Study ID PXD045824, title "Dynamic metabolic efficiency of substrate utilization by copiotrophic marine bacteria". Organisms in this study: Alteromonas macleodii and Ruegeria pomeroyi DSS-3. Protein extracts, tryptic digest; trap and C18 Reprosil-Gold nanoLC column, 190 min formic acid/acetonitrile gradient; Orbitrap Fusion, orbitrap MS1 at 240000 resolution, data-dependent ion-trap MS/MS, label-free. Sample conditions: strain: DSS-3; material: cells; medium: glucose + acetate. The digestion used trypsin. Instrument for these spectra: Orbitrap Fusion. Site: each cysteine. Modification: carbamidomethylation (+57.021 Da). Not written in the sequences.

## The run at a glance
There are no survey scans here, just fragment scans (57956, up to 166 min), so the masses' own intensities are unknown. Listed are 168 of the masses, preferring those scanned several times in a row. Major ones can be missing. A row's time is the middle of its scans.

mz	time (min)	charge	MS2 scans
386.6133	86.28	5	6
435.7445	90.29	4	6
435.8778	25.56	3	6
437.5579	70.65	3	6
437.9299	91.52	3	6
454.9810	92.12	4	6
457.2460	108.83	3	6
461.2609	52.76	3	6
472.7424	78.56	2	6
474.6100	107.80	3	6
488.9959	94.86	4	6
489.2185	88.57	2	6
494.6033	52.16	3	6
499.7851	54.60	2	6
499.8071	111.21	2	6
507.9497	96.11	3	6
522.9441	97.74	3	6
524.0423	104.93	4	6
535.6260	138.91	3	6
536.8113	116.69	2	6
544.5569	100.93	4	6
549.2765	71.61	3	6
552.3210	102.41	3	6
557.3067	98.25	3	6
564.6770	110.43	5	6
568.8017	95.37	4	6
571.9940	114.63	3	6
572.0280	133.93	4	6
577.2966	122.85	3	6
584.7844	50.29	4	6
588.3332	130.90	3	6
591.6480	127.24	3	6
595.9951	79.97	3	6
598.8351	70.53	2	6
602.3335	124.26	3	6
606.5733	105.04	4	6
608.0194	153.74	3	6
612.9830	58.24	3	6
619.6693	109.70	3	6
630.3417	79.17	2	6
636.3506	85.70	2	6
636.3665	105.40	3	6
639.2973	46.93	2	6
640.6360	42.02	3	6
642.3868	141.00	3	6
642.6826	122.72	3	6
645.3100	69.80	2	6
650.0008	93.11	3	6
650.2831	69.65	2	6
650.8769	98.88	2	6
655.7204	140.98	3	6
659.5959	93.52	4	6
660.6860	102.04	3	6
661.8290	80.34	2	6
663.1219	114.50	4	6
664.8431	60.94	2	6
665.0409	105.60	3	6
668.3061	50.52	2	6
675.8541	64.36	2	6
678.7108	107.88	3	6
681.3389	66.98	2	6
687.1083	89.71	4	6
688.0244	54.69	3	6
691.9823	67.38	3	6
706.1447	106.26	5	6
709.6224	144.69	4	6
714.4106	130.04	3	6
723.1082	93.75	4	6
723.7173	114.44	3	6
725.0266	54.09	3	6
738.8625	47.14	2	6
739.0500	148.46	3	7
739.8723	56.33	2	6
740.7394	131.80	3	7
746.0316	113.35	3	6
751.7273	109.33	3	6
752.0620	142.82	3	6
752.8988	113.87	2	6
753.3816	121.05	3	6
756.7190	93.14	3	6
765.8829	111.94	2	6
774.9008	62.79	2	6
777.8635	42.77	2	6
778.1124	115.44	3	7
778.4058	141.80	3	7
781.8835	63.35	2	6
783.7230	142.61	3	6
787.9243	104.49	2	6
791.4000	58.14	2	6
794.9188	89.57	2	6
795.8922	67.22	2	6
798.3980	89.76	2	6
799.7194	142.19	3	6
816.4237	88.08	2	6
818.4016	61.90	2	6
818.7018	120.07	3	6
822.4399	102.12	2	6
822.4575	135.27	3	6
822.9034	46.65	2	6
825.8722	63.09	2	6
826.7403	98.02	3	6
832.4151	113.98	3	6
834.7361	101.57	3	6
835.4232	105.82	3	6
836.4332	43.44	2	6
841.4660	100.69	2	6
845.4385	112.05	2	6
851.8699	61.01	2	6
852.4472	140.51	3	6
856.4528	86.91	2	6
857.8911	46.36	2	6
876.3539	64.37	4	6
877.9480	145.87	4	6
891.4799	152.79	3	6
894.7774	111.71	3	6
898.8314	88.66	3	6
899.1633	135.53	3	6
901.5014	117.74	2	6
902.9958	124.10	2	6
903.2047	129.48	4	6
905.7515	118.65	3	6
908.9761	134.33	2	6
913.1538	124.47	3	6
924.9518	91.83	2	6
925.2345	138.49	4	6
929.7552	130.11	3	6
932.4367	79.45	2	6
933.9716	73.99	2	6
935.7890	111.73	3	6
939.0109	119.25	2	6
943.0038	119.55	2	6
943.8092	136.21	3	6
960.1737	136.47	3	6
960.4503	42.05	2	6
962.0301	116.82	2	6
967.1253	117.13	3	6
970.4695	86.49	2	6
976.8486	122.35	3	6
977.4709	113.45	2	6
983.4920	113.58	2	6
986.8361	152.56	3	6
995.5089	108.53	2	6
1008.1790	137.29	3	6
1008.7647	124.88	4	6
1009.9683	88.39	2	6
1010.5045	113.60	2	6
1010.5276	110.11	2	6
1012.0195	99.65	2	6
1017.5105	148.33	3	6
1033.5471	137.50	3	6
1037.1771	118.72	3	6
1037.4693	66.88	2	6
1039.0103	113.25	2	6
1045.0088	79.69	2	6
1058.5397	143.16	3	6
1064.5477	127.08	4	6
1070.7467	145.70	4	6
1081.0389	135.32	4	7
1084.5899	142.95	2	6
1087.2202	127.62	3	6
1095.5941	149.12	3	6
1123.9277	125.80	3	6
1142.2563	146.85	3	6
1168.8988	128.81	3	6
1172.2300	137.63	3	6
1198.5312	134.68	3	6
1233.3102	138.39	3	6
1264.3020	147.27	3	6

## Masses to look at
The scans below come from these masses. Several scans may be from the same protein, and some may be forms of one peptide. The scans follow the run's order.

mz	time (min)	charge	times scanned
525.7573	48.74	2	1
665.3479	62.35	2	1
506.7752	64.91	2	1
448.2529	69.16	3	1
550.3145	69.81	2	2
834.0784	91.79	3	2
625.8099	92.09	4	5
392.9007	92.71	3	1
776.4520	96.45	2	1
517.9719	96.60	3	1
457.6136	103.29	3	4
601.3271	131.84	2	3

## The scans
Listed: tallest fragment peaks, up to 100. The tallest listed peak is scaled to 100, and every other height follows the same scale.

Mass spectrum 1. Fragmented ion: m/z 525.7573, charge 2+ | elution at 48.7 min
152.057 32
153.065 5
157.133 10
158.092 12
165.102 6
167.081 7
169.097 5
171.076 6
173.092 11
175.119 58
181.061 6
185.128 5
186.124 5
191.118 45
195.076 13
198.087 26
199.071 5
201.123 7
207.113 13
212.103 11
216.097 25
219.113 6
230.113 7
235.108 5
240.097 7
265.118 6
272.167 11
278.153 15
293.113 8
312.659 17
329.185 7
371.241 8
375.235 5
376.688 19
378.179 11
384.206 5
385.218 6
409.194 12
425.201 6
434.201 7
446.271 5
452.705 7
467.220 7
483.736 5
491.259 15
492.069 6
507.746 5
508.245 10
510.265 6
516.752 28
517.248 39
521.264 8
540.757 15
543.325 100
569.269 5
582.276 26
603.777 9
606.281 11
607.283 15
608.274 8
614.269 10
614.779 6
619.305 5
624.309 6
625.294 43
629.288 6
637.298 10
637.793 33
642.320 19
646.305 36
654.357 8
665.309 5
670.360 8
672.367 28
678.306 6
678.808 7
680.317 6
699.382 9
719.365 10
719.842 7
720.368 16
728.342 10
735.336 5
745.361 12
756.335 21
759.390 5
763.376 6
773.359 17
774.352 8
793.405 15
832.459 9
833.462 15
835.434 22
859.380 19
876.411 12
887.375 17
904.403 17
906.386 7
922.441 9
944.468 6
Hits:
1. QELRDMMK 99%
Source protein: ATPase MipZ (SPO0689, Q5LVL1)
Peaks accounted for: {"230.113": "a2", "240.097": "b2-18", "278.153": "y2", "312.659": "b5-18(2+)", "378.179": "b6-18(2+)", "385.218": "int LRD", "409.194": "y3", "452.705": "b7(2+)", "510.265": "b4-17", "516.752": "prec-18(2+)", "517.248": "prec-17(2+)", "624.309": "b5-18", "625.294": "b5-17", "642.320": "b5", "680.317": "y5", "745.361": "a6", "756.335": "b6-17", "773.359": "b6", "793.405": "y6", "887.375": "b7-17", "904.403": "b7", "922.441": "y7"}
Apparently also in the isolation window: GSAYEPASIR (2+), giving y1 175.119, b3 216.097, y3 375.235, y4 446.271, y5 543.325, y6 672.367, y7 835.434, b9 876.411

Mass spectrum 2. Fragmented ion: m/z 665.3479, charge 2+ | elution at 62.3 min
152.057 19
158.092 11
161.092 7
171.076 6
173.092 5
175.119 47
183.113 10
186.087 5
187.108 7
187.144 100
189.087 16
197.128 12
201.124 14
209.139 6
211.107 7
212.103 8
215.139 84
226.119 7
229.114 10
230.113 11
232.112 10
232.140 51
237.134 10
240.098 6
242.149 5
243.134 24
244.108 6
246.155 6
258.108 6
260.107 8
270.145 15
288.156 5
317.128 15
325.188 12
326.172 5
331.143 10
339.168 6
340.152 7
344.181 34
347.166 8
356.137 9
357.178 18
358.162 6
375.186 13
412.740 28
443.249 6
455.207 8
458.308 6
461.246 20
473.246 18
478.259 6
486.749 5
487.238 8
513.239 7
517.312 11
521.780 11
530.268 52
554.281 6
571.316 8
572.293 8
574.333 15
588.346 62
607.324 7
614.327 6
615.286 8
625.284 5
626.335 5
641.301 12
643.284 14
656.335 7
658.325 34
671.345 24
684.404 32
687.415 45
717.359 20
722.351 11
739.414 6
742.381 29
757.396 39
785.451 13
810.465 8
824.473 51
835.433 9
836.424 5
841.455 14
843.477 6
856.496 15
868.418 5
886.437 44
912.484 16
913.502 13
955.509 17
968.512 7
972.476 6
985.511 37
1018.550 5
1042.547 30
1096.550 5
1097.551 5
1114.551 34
Hits:
1. STVSMHVASALAR 99%
Source protein: ATPase MipZ (SPO0689, Q5LVL1)
Peaks accounted for: {"158.092": "y1-17", "161.092": "a2", "171.076": "b2-18", "175.119": "y1", "189.087": "b2", "212.103": "int ASA-18", "230.113": "int ASA", "246.155": "y2", "270.145": "b3-18", "288.156": "b3", "356.137": "int SMH", "357.178": "b4-18", "375.186": "b4", "412.740": "y8(2+)", "455.207": "int VSMH", "478.259": "y9(2+)", "517.312": "y5", "521.780": "y10(2+)", "571.316": "y11(2+)", "588.346": "y6", "643.284": "b6", "687.415": "y7", "824.473": "y8", "955.509": "y9", "1042.547": "y10"}
Apparently also in the isolation window: TLEVEVQGPGSGR (2+), giving b2 215.139, y2 232.140, b3 344.181, b4 443.249, y5 473.246, y6 530.268, b5 572.293, y7 658.325, y8 757.396, y9 886.437, y10 985.511, b11 1097.551, y11 1114.551

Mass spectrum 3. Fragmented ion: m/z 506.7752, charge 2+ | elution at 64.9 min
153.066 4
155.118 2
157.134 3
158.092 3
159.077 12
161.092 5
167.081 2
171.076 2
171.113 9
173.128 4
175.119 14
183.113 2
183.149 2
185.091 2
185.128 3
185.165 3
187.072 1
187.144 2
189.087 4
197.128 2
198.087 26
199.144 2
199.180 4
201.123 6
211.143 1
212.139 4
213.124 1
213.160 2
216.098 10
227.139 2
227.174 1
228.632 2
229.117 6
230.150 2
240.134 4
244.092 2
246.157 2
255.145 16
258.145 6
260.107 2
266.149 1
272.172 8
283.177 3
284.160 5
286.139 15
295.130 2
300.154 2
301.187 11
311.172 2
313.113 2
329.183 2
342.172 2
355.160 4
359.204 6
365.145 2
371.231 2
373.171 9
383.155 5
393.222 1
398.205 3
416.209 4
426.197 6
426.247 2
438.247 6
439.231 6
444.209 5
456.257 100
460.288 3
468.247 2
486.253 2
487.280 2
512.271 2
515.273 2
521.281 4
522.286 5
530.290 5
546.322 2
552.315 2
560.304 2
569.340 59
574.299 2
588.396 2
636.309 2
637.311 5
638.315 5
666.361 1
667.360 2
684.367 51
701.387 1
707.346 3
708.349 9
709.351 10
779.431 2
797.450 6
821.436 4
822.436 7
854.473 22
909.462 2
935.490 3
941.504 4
Hits:
1. ASGLDLPSPR 99%
Source protein: ATPase MipZ (SPO0689, Q5LVL1)
Peaks accounted for: {"158.092": "y1-17", "159.077": "b2", "167.081": "int PS-18", "171.113": "int GL", "175.119": "y1", "183.149": "int LP-28", "185.091": "int PS", "198.087": "b3-18", "201.123": "int LD-28", "211.143": "int LP", "216.098": "b3", "229.117": "int LD", "240.134": "int SGL-18", "255.145": "y2-17", "258.145": "int SGL", "272.172": "y2", "286.139": "int GLD", "301.187": "a4", "311.172": "b4-18", "329.183": "b4", "359.204": "y3", "373.171": "int SGLD", "426.197": "b5-18", "438.247": "y4-18", "439.231": "y4-17", "444.209": "b5", "456.257": "y4", "552.315": "y5-17", "569.340": "y5", "666.361": "y6-18", "684.367": "y6", "797.450": "y7", "854.473": "y8", "941.504": "y9"}

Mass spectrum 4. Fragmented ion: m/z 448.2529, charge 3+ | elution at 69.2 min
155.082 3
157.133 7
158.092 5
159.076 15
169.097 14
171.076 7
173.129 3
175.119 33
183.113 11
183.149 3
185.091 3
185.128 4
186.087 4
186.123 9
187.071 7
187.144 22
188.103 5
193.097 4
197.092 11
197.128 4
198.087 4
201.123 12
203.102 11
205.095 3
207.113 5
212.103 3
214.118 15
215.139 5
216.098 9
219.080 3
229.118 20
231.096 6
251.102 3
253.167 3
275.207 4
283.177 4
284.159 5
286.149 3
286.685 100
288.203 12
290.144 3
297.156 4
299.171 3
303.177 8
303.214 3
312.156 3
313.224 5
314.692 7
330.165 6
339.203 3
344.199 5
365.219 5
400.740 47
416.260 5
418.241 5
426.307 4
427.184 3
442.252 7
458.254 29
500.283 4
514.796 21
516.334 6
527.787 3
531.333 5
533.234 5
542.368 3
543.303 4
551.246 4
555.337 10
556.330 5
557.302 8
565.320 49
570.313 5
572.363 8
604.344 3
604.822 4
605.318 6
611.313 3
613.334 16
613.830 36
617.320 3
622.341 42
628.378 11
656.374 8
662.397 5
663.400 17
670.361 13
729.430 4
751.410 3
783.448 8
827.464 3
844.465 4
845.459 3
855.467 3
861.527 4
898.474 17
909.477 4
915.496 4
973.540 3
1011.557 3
Hits:
1. VNTLDLDLRQR 99%
Source protein: ATPase MipZ (SPO0689, Q5LVL1)
Peaks accounted for: {"158.092": "y1-17", "175.119": "y1", "186.123": "a2", "187.144": "int TL-28", "188.103": "int NT-28", "197.092": "b2-17", "197.128": "int TL-18", "198.087": "int NT-18", "201.123": "int LD-28", "214.118": "b2", "215.139": "int TL", "216.098": "int NT", "229.118": "int LD", "286.149": "y2-17", "286.685": "y4(2+)", "297.156": "b3-18", "303.177": "y2", "312.156": "int TLD-18", "330.165": "int TLD", "344.199": "y5(2+)", "400.740": "y6(2+)", "442.252": "prec-18(3+)", "458.254": "y7(2+)", "514.796": "y8(2+)", "555.337": "y4-17", "565.320": "y9(2+)", "572.363": "y4", "613.334": "y10-18(2+)", "613.830": "y10-17(2+)", "622.341": "y10(2+)", "670.361": "y5-17", "783.448": "y6-17", "898.474": "y7-17", "915.496": "y7", "1011.557": "y8-17"}

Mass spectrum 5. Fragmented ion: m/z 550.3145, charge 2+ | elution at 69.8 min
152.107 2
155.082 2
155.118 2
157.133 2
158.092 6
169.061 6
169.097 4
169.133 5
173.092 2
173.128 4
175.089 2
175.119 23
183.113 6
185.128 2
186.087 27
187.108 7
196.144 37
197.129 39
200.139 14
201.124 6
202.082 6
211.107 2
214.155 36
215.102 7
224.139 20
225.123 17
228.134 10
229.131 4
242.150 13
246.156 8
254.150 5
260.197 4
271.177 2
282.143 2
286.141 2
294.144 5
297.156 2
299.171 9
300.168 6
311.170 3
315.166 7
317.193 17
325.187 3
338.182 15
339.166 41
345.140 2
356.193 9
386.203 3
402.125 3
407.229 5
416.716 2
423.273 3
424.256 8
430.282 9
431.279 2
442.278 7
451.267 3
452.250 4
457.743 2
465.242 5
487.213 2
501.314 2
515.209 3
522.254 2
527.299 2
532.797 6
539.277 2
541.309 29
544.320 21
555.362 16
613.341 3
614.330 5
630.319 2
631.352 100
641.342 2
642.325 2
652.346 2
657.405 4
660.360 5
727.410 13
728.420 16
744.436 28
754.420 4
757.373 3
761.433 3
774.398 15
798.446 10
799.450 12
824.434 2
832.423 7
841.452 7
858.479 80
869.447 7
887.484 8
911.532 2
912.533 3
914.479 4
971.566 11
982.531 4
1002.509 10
Hits:
1. QLNISNIAAR 99%
Source protein: ATPase MipZ (SPO0689, Q5LVL1)
Peaks accounted for: {"157.133": "int IA-28", "158.092": "y1-17", "173.128": "int IS-28", "175.119": "y1", "183.113": "int IS-18", "185.128": "int IA", "200.139": "int LN-28", "201.124": "int IS", "202.082": "int SN", "214.155": "a2", "224.139": "b2-18", "225.123": "b2-17", "228.134": "int LN", "229.131": "y2-17", "242.150": "b2", "246.156": "y2", "297.156": "int NIS-18", "300.168": "y3-17", "315.166": "int NIS", "317.193": "y3", "338.182": "b3-18", "339.166": "b3-17", "356.193": "b3", "386.203": "int SNIA", "430.282": "y4", "451.267": "b4-18", "452.250": "b4-17", "539.277": "b5-17", "541.309": "prec-18(2+)", "544.320": "y5", "613.341": "y6-18", "614.330": "y6-17", "631.352": "y6", "652.346": "b6-18", "727.410": "y7-17", "744.436": "y7", "841.452": "y8-17", "858.479": "y8", "971.566": "y9"}
Apparently also in the isolation window: ANLAGDLPVAR (2+), giving b2 186.087, b3 299.171, y4 442.278, y5 555.362, y8 798.446, y9 911.532

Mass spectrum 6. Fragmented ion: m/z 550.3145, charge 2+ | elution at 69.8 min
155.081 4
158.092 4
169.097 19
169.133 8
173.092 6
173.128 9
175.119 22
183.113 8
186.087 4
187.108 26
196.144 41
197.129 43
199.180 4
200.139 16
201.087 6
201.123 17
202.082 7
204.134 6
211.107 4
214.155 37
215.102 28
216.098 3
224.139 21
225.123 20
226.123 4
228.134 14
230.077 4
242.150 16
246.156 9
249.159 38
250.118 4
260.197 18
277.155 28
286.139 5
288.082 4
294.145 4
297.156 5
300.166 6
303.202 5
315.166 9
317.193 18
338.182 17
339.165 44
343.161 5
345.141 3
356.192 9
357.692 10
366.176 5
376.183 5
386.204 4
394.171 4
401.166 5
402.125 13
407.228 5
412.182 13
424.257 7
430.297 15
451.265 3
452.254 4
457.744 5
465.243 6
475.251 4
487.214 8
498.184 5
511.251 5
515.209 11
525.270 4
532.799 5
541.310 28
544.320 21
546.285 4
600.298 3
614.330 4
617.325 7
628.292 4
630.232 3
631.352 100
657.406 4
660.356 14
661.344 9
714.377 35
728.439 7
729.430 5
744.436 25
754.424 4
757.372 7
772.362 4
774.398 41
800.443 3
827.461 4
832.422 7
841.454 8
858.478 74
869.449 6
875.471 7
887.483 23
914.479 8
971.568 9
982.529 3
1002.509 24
Same precursor as scan 5 and at about the same time. The peaks in common include scan 5's y1, y2, y3, y5, y6, y7, y8 and y9.
Hits:
1. QLNISNIAAR 99%
Source protein: ATPase MipZ (SPO0689, Q5LVL1)
Peaks accounted for: {"158.092": "y1-17", "175.119": "y1", "214.155": "a2", "224.139": "b2-18", "225.123": "b2-17", "242.150": "b2", "246.156": "y2", "297.156": "int NIS-18", "300.166": "y3-17", "315.166": "int NIS", "317.193": "y3", "338.182": "b3-18", "339.165": "b3-17", "356.192": "b3", "386.204": "int SNIA", "451.265": "b4-18", "452.254": "b4-17", "541.310": "prec-18(2+)", "544.320": "y5", "614.330": "y6-17", "631.352": "y6", "744.436": "y7", "841.454": "y8-17", "858.478": "y8", "971.568": "y9"}
Apparently also in the isolation window: VDINDDGIIK (2+), giving b2 215.102, y2 260.197, y6 660.356, y7 774.398, y8 887.483, y9 1002.509

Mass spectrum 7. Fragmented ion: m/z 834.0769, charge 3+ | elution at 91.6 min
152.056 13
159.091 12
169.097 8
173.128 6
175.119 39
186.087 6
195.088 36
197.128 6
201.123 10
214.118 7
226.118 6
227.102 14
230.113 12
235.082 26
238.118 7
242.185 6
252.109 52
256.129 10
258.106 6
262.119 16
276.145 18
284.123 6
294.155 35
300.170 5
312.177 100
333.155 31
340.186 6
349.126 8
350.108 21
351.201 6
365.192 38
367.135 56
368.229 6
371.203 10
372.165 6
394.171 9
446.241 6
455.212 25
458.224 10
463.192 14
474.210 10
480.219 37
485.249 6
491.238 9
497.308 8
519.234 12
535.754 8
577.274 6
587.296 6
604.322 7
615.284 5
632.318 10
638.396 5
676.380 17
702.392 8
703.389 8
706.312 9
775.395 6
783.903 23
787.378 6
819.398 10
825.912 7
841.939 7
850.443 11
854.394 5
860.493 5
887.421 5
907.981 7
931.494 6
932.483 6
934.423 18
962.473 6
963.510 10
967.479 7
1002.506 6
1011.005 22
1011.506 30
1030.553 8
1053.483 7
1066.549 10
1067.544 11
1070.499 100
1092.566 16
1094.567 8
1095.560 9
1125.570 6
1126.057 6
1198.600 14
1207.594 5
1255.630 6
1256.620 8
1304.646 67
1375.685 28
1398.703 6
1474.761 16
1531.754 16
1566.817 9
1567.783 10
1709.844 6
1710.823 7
Hits:
1. NHDLPEIDPASLKPGENVFDHR 99%
Source protein: ATPase MipZ (SPO0689, Q5LVL1)
Peaks accounted for: {"169.097": "int PA", "173.128": "int SL-28", "175.119": "y1", "201.123": "int SL", "214.118": "int NV", "227.102": "int PE", "235.082": "b2-17", "238.118": "int PAS-18", "242.185": "int LK", "252.109": "b2", "256.129": "int PAS", "284.123": "int DPA", "312.177": "y2", "340.186": "int LPE", "349.126": "b3-18", "350.108": "b3-17", "367.135": "b3", "455.212": "int DLPE", "463.192": "b4-17", "480.219": "b4", "497.308": "int PASLK", "535.754": "y9(2+)", "577.274": "b5", "706.312": "b6", "775.395": "y14-17(2+)", "783.903": "y14(2+)", "787.378": "y6", "819.398": "b7", "934.423": "b8", "962.473": "y17(2+)", "1011.005": "y18(2+)", "1011.506": "y18(2+) 13C", "1053.483": "y9-17", "1067.544": "y19(2+)", "1070.499": "y9", "1198.600": "y10", "1398.703": "y12", "1567.783": "b15-17"}

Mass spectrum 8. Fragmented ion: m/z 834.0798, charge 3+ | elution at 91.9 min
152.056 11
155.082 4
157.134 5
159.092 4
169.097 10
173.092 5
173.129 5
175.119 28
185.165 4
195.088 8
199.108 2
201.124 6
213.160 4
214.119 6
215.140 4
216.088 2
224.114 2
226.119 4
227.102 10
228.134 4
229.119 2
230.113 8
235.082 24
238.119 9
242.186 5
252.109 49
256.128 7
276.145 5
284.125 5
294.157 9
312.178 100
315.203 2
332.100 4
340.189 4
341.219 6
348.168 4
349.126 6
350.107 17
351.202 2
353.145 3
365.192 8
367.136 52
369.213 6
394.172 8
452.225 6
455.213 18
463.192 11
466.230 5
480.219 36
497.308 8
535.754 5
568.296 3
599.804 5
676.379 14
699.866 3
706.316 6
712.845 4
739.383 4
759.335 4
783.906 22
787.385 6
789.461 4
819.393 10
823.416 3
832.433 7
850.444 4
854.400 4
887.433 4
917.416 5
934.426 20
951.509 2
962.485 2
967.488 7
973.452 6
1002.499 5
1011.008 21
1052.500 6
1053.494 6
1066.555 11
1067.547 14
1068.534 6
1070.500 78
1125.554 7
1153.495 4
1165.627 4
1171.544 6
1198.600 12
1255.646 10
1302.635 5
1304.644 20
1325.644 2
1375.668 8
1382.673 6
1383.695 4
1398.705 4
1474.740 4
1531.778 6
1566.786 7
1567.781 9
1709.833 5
Same precursor as scan 7 and at about the same time. Recurring here: scan 7's y9, y9(2+), y10, y12, y14(2+), y17(2+), y18(2+) and y19(2+).
Hits:
1. NHDLPEIDPASLKPGENVFDHR 99%
Source protein: ATPase MipZ (SPO0689, Q5LVL1)
Peaks accounted for: {"155.082": "int PG", "169.097": "int PA", "173.129": "int SL-28", "175.119": "y1", "199.108": "int PE-28", "201.124": "int SL", "214.119": "int NV", "224.114": "a2", "227.102": "int PE", "229.119": "int DL", "235.082": "b2-17", "238.119": "int PAS-18", "242.186": "int LK", "252.109": "b2", "256.128": "int PAS", "284.125": "int DPA", "312.178": "y2", "340.189": "int LPE", "349.126": "b3-18", "350.107": "b3-17", "367.136": "b3", "369.213": "int PASL", "452.225": "a4", "455.213": "int DLPE", "463.192": "b4-17", "480.219": "b4", "497.308": "int PASLK", "535.754": "y9(2+)", "599.804": "y10(2+)", "699.866": "y12(2+)", "706.316": "b6", "783.906": "y14(2+)", "787.385": "y6", "819.393": "b7", "934.426": "b8", "962.485": "y17(2+)", "973.452": "y8", "1002.499": "y18-17(2+)", "1011.008": "y18(2+)", "1052.500": "y9-18", "1067.547": "y19(2+)", "1070.500": "y9", "1171.544": "b11-18", "1198.600": "y10", "1302.635": "b12", "1398.705": "y12", "1567.781": "b15-17"}

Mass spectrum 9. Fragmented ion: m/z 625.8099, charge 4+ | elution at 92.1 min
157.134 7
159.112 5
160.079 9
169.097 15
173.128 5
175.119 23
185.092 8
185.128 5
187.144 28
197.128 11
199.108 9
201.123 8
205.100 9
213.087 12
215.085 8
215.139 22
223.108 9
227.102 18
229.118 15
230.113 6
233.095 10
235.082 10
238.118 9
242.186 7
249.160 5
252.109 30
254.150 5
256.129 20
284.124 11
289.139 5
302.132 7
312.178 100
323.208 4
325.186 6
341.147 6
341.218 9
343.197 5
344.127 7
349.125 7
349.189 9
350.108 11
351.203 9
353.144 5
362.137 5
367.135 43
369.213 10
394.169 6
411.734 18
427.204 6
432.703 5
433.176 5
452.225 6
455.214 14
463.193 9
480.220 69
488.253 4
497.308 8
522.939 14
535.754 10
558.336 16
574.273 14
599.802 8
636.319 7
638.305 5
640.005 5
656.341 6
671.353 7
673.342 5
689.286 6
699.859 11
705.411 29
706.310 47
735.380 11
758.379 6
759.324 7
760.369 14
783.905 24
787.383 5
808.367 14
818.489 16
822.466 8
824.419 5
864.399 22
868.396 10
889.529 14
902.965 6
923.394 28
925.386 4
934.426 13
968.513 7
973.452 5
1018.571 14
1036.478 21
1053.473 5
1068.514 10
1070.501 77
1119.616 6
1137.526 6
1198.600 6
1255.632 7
The same neutral mass as scan 7, at another charge and at about the same time. Recurring here: scan 7's b8, y1, y2, y6, y9, y9(2+), y10 and y14(2+).
Hits:
1. NHDLPEIDPASLKPGENVFDHR 99%
Source protein: ATPase MipZ (SPO0689, Q5LVL1)
Peaks accounted for: {"169.097": "int PA", "173.128": "int SL-28", "175.119": "y1", "185.092": "int DP-28", "199.108": "int PE-28", "201.123": "int SL", "205.100": "y3-18(2+)", "213.087": "int DP", "227.102": "int PE", "229.118": "int DL", "235.082": "b2-17", "238.118": "int PAS-18", "242.186": "int LK", "252.109": "b2", "256.129": "int PAS", "284.124": "int DPA", "289.139": "b5(2+)", "312.178": "y2", "349.125": "b3-18", "350.108": "b3-17", "367.135": "b3", "369.213": "int PASL", "427.204": "y3", "452.225": "a4", "455.214": "int DLPE", "463.193": "b4-17", "480.220": "b4", "497.308": "int PASLK", "522.939": "y14(3+)", "535.754": "y9(2+)", "574.273": "y4", "599.802": "y10(2+)", "656.341": "y11(2+)", "673.342": "y5", "689.286": "b6-17", "699.859": "y12(2+)", "706.310": "b6", "735.380": "y13(2+)", "783.905": "y14(2+)", "787.383": "y6", "934.426": "b8", "973.452": "y8", "1053.473": "y9-17", "1070.501": "y9", "1198.600": "y10"}

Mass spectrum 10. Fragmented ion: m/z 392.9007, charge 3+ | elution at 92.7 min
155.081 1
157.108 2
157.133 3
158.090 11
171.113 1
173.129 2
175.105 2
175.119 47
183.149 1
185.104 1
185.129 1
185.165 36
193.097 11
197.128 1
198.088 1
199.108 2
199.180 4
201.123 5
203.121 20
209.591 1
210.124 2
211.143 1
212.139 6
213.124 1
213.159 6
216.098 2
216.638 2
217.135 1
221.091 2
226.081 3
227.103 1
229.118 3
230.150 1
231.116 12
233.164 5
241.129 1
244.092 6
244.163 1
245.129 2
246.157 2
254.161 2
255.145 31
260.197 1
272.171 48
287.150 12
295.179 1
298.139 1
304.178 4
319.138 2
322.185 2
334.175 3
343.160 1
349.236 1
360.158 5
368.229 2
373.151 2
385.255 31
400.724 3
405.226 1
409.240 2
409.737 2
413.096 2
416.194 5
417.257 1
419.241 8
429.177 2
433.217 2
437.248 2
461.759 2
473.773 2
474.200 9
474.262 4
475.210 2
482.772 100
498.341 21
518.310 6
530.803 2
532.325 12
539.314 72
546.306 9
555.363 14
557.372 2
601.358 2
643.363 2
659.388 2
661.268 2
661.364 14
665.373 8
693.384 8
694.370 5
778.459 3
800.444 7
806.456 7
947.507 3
Hits:
1. VIFRELFPR 99%
Source protein: ATPase MipZ (SPO0689, Q5LVL1)
Peaks accounted for: {"157.108": "y1-18", "158.090": "y1-17", "175.119": "y1", "185.165": "a2", "210.124": "y3(2+)", "213.159": "b2", "217.135": "int FP-28", "245.129": "int FP", "254.161": "y2-18", "255.145": "y2-17", "272.171": "y2", "304.178": "int FR", "322.185": "y5-18(2+)", "400.724": "y6-17(2+)", "409.240": "y6(2+)", "419.241": "y3", "433.217": "int FRE", "474.262": "y7-17(2+)", "482.772": "y7(2+)", "530.803": "y8-17(2+)", "532.325": "y4", "539.314": "y8(2+)", "546.306": "int IFRE", "643.363": "y5-18", "661.364": "y5", "800.444": "y6-17", "947.507": "y7-17"}

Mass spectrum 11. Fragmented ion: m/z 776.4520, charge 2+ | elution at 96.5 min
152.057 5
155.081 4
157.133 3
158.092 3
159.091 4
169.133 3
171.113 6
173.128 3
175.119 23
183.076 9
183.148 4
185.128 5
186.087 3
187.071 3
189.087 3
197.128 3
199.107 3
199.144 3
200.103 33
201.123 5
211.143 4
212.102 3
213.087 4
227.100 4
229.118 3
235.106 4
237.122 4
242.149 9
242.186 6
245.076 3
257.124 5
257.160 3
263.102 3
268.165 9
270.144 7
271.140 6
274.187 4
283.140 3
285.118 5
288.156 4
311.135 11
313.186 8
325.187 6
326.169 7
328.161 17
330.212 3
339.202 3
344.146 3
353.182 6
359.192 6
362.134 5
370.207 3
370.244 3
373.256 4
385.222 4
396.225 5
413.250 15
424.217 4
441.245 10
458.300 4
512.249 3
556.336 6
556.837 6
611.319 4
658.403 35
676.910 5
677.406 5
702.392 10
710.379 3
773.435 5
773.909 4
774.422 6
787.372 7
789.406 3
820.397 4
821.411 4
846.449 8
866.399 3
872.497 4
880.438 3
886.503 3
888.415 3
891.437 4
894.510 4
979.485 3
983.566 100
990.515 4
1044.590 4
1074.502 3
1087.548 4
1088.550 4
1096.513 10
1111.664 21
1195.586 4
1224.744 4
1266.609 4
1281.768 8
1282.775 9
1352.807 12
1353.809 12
Hits:
1. AQAGLKPIDWVVVR 99%
Source protein: ATPase MipZ (SPO0689, Q5LVL1)
Peaks accounted for: {"158.092": "y1-17", "159.091": "W immonium", "171.113": "int GL", "175.119": "y1", "183.076": "b2-17", "183.148": "int PI-28", "199.144": "int VV", "200.103": "b2", "201.123": "int ID-28", "211.143": "int PI", "229.118": "int ID", "242.149": "int AGL", "242.186": "int LK", "257.124": "int QAG", "257.160": "y2-17", "271.140": "b3", "274.187": "y2", "311.135": "b4-17", "325.187": "b7-17(2+)", "326.169": "int PID", "328.161": "b4", "370.207": "int QAGL", "370.244": "int AGLK", "373.256": "y3", "385.222": "int WVV", "413.250": "a5", "424.217": "b5-17", "441.245": "b5", "512.249": "int PIDW", "556.336": "y9(2+)", "556.837": "y9(2+) 13C", "611.319": "int PIDWV", "658.403": "y5", "676.910": "y12(2+)", "677.406": "y12(2+) 13C", "773.435": "y6", "894.510": "b9", "983.566": "y8", "1111.664": "y9", "1224.744": "y10", "1281.768": "y11", "1282.775": "y11 13C", "1352.807": "y12", "1353.809": "y12 13C"}

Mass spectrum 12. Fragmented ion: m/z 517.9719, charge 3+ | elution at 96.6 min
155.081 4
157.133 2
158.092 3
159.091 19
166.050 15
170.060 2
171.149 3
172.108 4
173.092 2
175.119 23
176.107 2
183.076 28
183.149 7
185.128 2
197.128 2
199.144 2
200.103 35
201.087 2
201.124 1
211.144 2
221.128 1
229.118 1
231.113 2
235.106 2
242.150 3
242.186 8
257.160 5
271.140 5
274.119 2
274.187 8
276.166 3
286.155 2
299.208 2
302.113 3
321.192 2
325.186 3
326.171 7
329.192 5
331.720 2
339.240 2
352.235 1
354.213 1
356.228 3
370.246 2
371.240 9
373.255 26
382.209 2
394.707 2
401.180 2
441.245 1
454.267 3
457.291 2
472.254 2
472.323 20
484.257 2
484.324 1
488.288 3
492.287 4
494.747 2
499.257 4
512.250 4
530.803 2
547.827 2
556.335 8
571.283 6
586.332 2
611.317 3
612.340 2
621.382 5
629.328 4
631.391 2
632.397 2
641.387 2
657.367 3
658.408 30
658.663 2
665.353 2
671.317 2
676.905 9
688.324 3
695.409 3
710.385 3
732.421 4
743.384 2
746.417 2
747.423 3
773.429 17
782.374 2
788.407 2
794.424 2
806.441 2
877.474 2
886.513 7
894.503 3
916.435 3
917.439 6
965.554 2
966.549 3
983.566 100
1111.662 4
Same neutral mass as scan 11, in a different charge state and at about the same time. The peaks in common include that scan's y2, y3, y5, y6, y8, y9, y9(2+) and y12(2+).
Hits:
1. AQAGLKPIDWVVVR 99%
Source protein: ATPase MipZ (SPO0689, Q5LVL1)
Peaks accounted for: {"158.092": "y1-17", "159.091": "W immonium", "171.149": "int VV-28", "172.108": "a2", "175.119": "y1", "183.076": "b2-17", "183.149": "int PI-28", "199.144": "int VV", "200.103": "b2", "201.124": "int ID-28", "211.144": "int PI", "229.118": "int ID", "242.150": "int AGL", "242.186": "int LK", "257.160": "y2-17", "271.140": "b3", "274.119": "int DW-28", "274.187": "y2", "276.166": "b6-18(2+)", "286.155": "int WV", "299.208": "int GLK", "302.113": "int DW", "321.192": "y5-17(2+)", "325.186": "b7-17(2+)", "326.171": "int PID", "339.240": "int LKP", "356.228": "y3-17", "370.246": "int AGLK", "373.255": "y3", "401.180": "int DWV", "441.245": "b5", "454.267": "int KPID", "472.323": "y4", "492.287": "y8(2+)", "512.250": "int PIDW", "556.335": "y9(2+)", "611.317": "int PIDWV", "641.387": "y11(2+)", "658.408": "y5", "676.905": "y12(2+)", "710.385": "int PIDWVV", "732.421": "y13-17(2+)", "773.429": "y6", "877.474": "b9-17", "886.513": "y7", "894.503": "b9", "965.554": "y8-18", "966.549": "y8-18 13C", "983.566": "y8", "1111.662": "y9"}
Apparently also in the isolation window: GRELDPNWLAEMAEKPGR (4+), giving y3 329.192, y4 457.291, b5 571.283, y5 586.332, y6 657.367, b7 782.374, y7 788.407

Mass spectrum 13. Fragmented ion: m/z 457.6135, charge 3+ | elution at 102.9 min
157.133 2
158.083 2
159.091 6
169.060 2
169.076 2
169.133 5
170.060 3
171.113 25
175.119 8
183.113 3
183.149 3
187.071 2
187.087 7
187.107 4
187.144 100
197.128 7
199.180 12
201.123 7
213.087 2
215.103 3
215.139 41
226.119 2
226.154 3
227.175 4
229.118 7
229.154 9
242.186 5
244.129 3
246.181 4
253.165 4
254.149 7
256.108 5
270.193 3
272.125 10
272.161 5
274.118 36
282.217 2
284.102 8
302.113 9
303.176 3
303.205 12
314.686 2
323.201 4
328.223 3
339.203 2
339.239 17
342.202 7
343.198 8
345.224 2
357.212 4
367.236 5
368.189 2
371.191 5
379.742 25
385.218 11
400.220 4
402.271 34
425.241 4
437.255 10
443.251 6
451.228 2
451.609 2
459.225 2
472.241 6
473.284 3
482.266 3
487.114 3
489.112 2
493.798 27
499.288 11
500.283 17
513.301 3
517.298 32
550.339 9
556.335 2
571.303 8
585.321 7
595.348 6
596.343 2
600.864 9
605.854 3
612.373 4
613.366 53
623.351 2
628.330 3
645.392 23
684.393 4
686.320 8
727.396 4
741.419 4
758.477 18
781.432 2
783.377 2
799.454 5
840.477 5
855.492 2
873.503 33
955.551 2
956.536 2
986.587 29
Hits:
1. GLTLLDLKDVGVK 99%
Source protein: ATPase MipZ (SPO0689, Q5LVL1)
Peaks accounted for: {"171.113": "b2", "187.107": "int DV-28", "187.144": "int LT-28", "197.128": "int LT-18", "199.180": "int LL-28", "201.123": "int LD-28", "215.103": "int DV", "215.139": "int LT", "227.175": "int LL", "229.118": "int LD", "229.154": "y2-17", "242.186": "int LK", "244.129": "int KD", "246.181": "y2", "254.149": "b3-18", "272.125": "int DVG", "272.161": "b3", "303.205": "y3", "314.686": "y6-17(2+)", "323.201": "y6(2+)", "328.223": "int LTL", "342.202": "int LLD", "343.198": "int KDV", "357.212": "int DLK", "367.236": "b4-18", "371.191": "int DVGV", "379.742": "y7(2+)", "400.220": "int KDVG", "402.271": "y4", "437.255": "y8(2+)", "443.251": "int TLLD", "451.609": "prec-18(3+)", "472.241": "int DLKD", "493.798": "y9(2+)", "499.288": "y5-18", "517.298": "y5", "550.339": "y10(2+)", "595.348": "b6-18", "600.864": "y11(2+)", "645.392": "y6", "758.477": "y7", "855.492": "y8-18", "873.503": "y8", "986.587": "y9"}

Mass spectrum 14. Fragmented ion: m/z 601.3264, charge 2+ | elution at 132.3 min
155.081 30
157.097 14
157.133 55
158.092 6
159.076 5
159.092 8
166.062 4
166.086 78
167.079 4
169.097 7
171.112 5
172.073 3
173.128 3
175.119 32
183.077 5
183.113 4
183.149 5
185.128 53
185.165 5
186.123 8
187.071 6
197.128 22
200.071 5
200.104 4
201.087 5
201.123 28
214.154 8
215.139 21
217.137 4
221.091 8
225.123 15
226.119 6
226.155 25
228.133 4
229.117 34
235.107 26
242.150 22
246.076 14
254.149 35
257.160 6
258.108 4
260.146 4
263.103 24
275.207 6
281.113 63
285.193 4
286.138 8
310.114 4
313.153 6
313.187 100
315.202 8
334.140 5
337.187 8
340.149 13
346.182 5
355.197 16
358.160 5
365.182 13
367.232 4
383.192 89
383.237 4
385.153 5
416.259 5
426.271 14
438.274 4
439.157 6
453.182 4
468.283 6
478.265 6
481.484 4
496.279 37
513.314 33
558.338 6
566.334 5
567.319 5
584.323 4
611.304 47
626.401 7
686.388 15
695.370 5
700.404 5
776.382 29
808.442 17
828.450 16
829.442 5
Hits:
1. ALQLPGVEIDF 99%
Source protein: ATPase MipZ (SPO0689, Q5LVL1)
Peaks accounted for: {"157.133": "a2", "166.086": "y1", "185.128": "b2", "254.149": "int PGV", "263.103": "y2-18", "281.113": "y2", "285.193": "a3", "286.138": "int GVE", "313.187": "b3", "340.149": "int EID-18", "358.160": "int EID", "367.232": "int LPGV", "383.192": "int PGVE", "426.271": "b4", "496.279": "int PGVEI", "611.304": "int PGVEID", "776.382": "y7"}

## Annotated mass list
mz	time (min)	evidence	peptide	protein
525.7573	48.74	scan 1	QELRDMMK	ATPase MipZ (Q5LVL1)
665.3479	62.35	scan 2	STVSMHVASALAR	ATPase MipZ (Q5LVL1)
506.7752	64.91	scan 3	ASGLDLPSPR	ATPase MipZ (Q5LVL1)
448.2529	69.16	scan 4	VNTLDLDLRQR	ATPase MipZ (Q5LVL1)
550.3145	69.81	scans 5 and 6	QLNISNIAAR	ATPase MipZ (Q5LVL1)
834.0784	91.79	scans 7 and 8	NHDLPEIDPASLKPGENVFDHR	ATPase MipZ (Q5LVL1)
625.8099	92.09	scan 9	NHDLPEIDPASLKPGENVFDHR	ATPase MipZ (Q5LVL1)
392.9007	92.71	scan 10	VIFRELFPR	ATPase MipZ (Q5LVL1)
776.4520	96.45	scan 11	AQAGLKPIDWVVVR	ATPase MipZ (Q5LVL1)
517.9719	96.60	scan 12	AQAGLKPIDWVVVR	ATPase MipZ (Q5LVL1)
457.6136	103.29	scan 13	GLTLLDLKDVGVK	ATPase MipZ (Q5LVL1)
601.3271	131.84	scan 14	ALQLPGVEIDF	ATPase MipZ (Q5LVL1)

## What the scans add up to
- Scans 1, 2, 3, 4, 5, 6, 7, 8, 9, 10, 11, 12, 13 and 14: 10 peptides of ATPase MipZ (SPO0689, Q5LVL1). These scans cover residues 17-29, 34-44, 59-90, 169-182 and 219-269 of its 269 residues.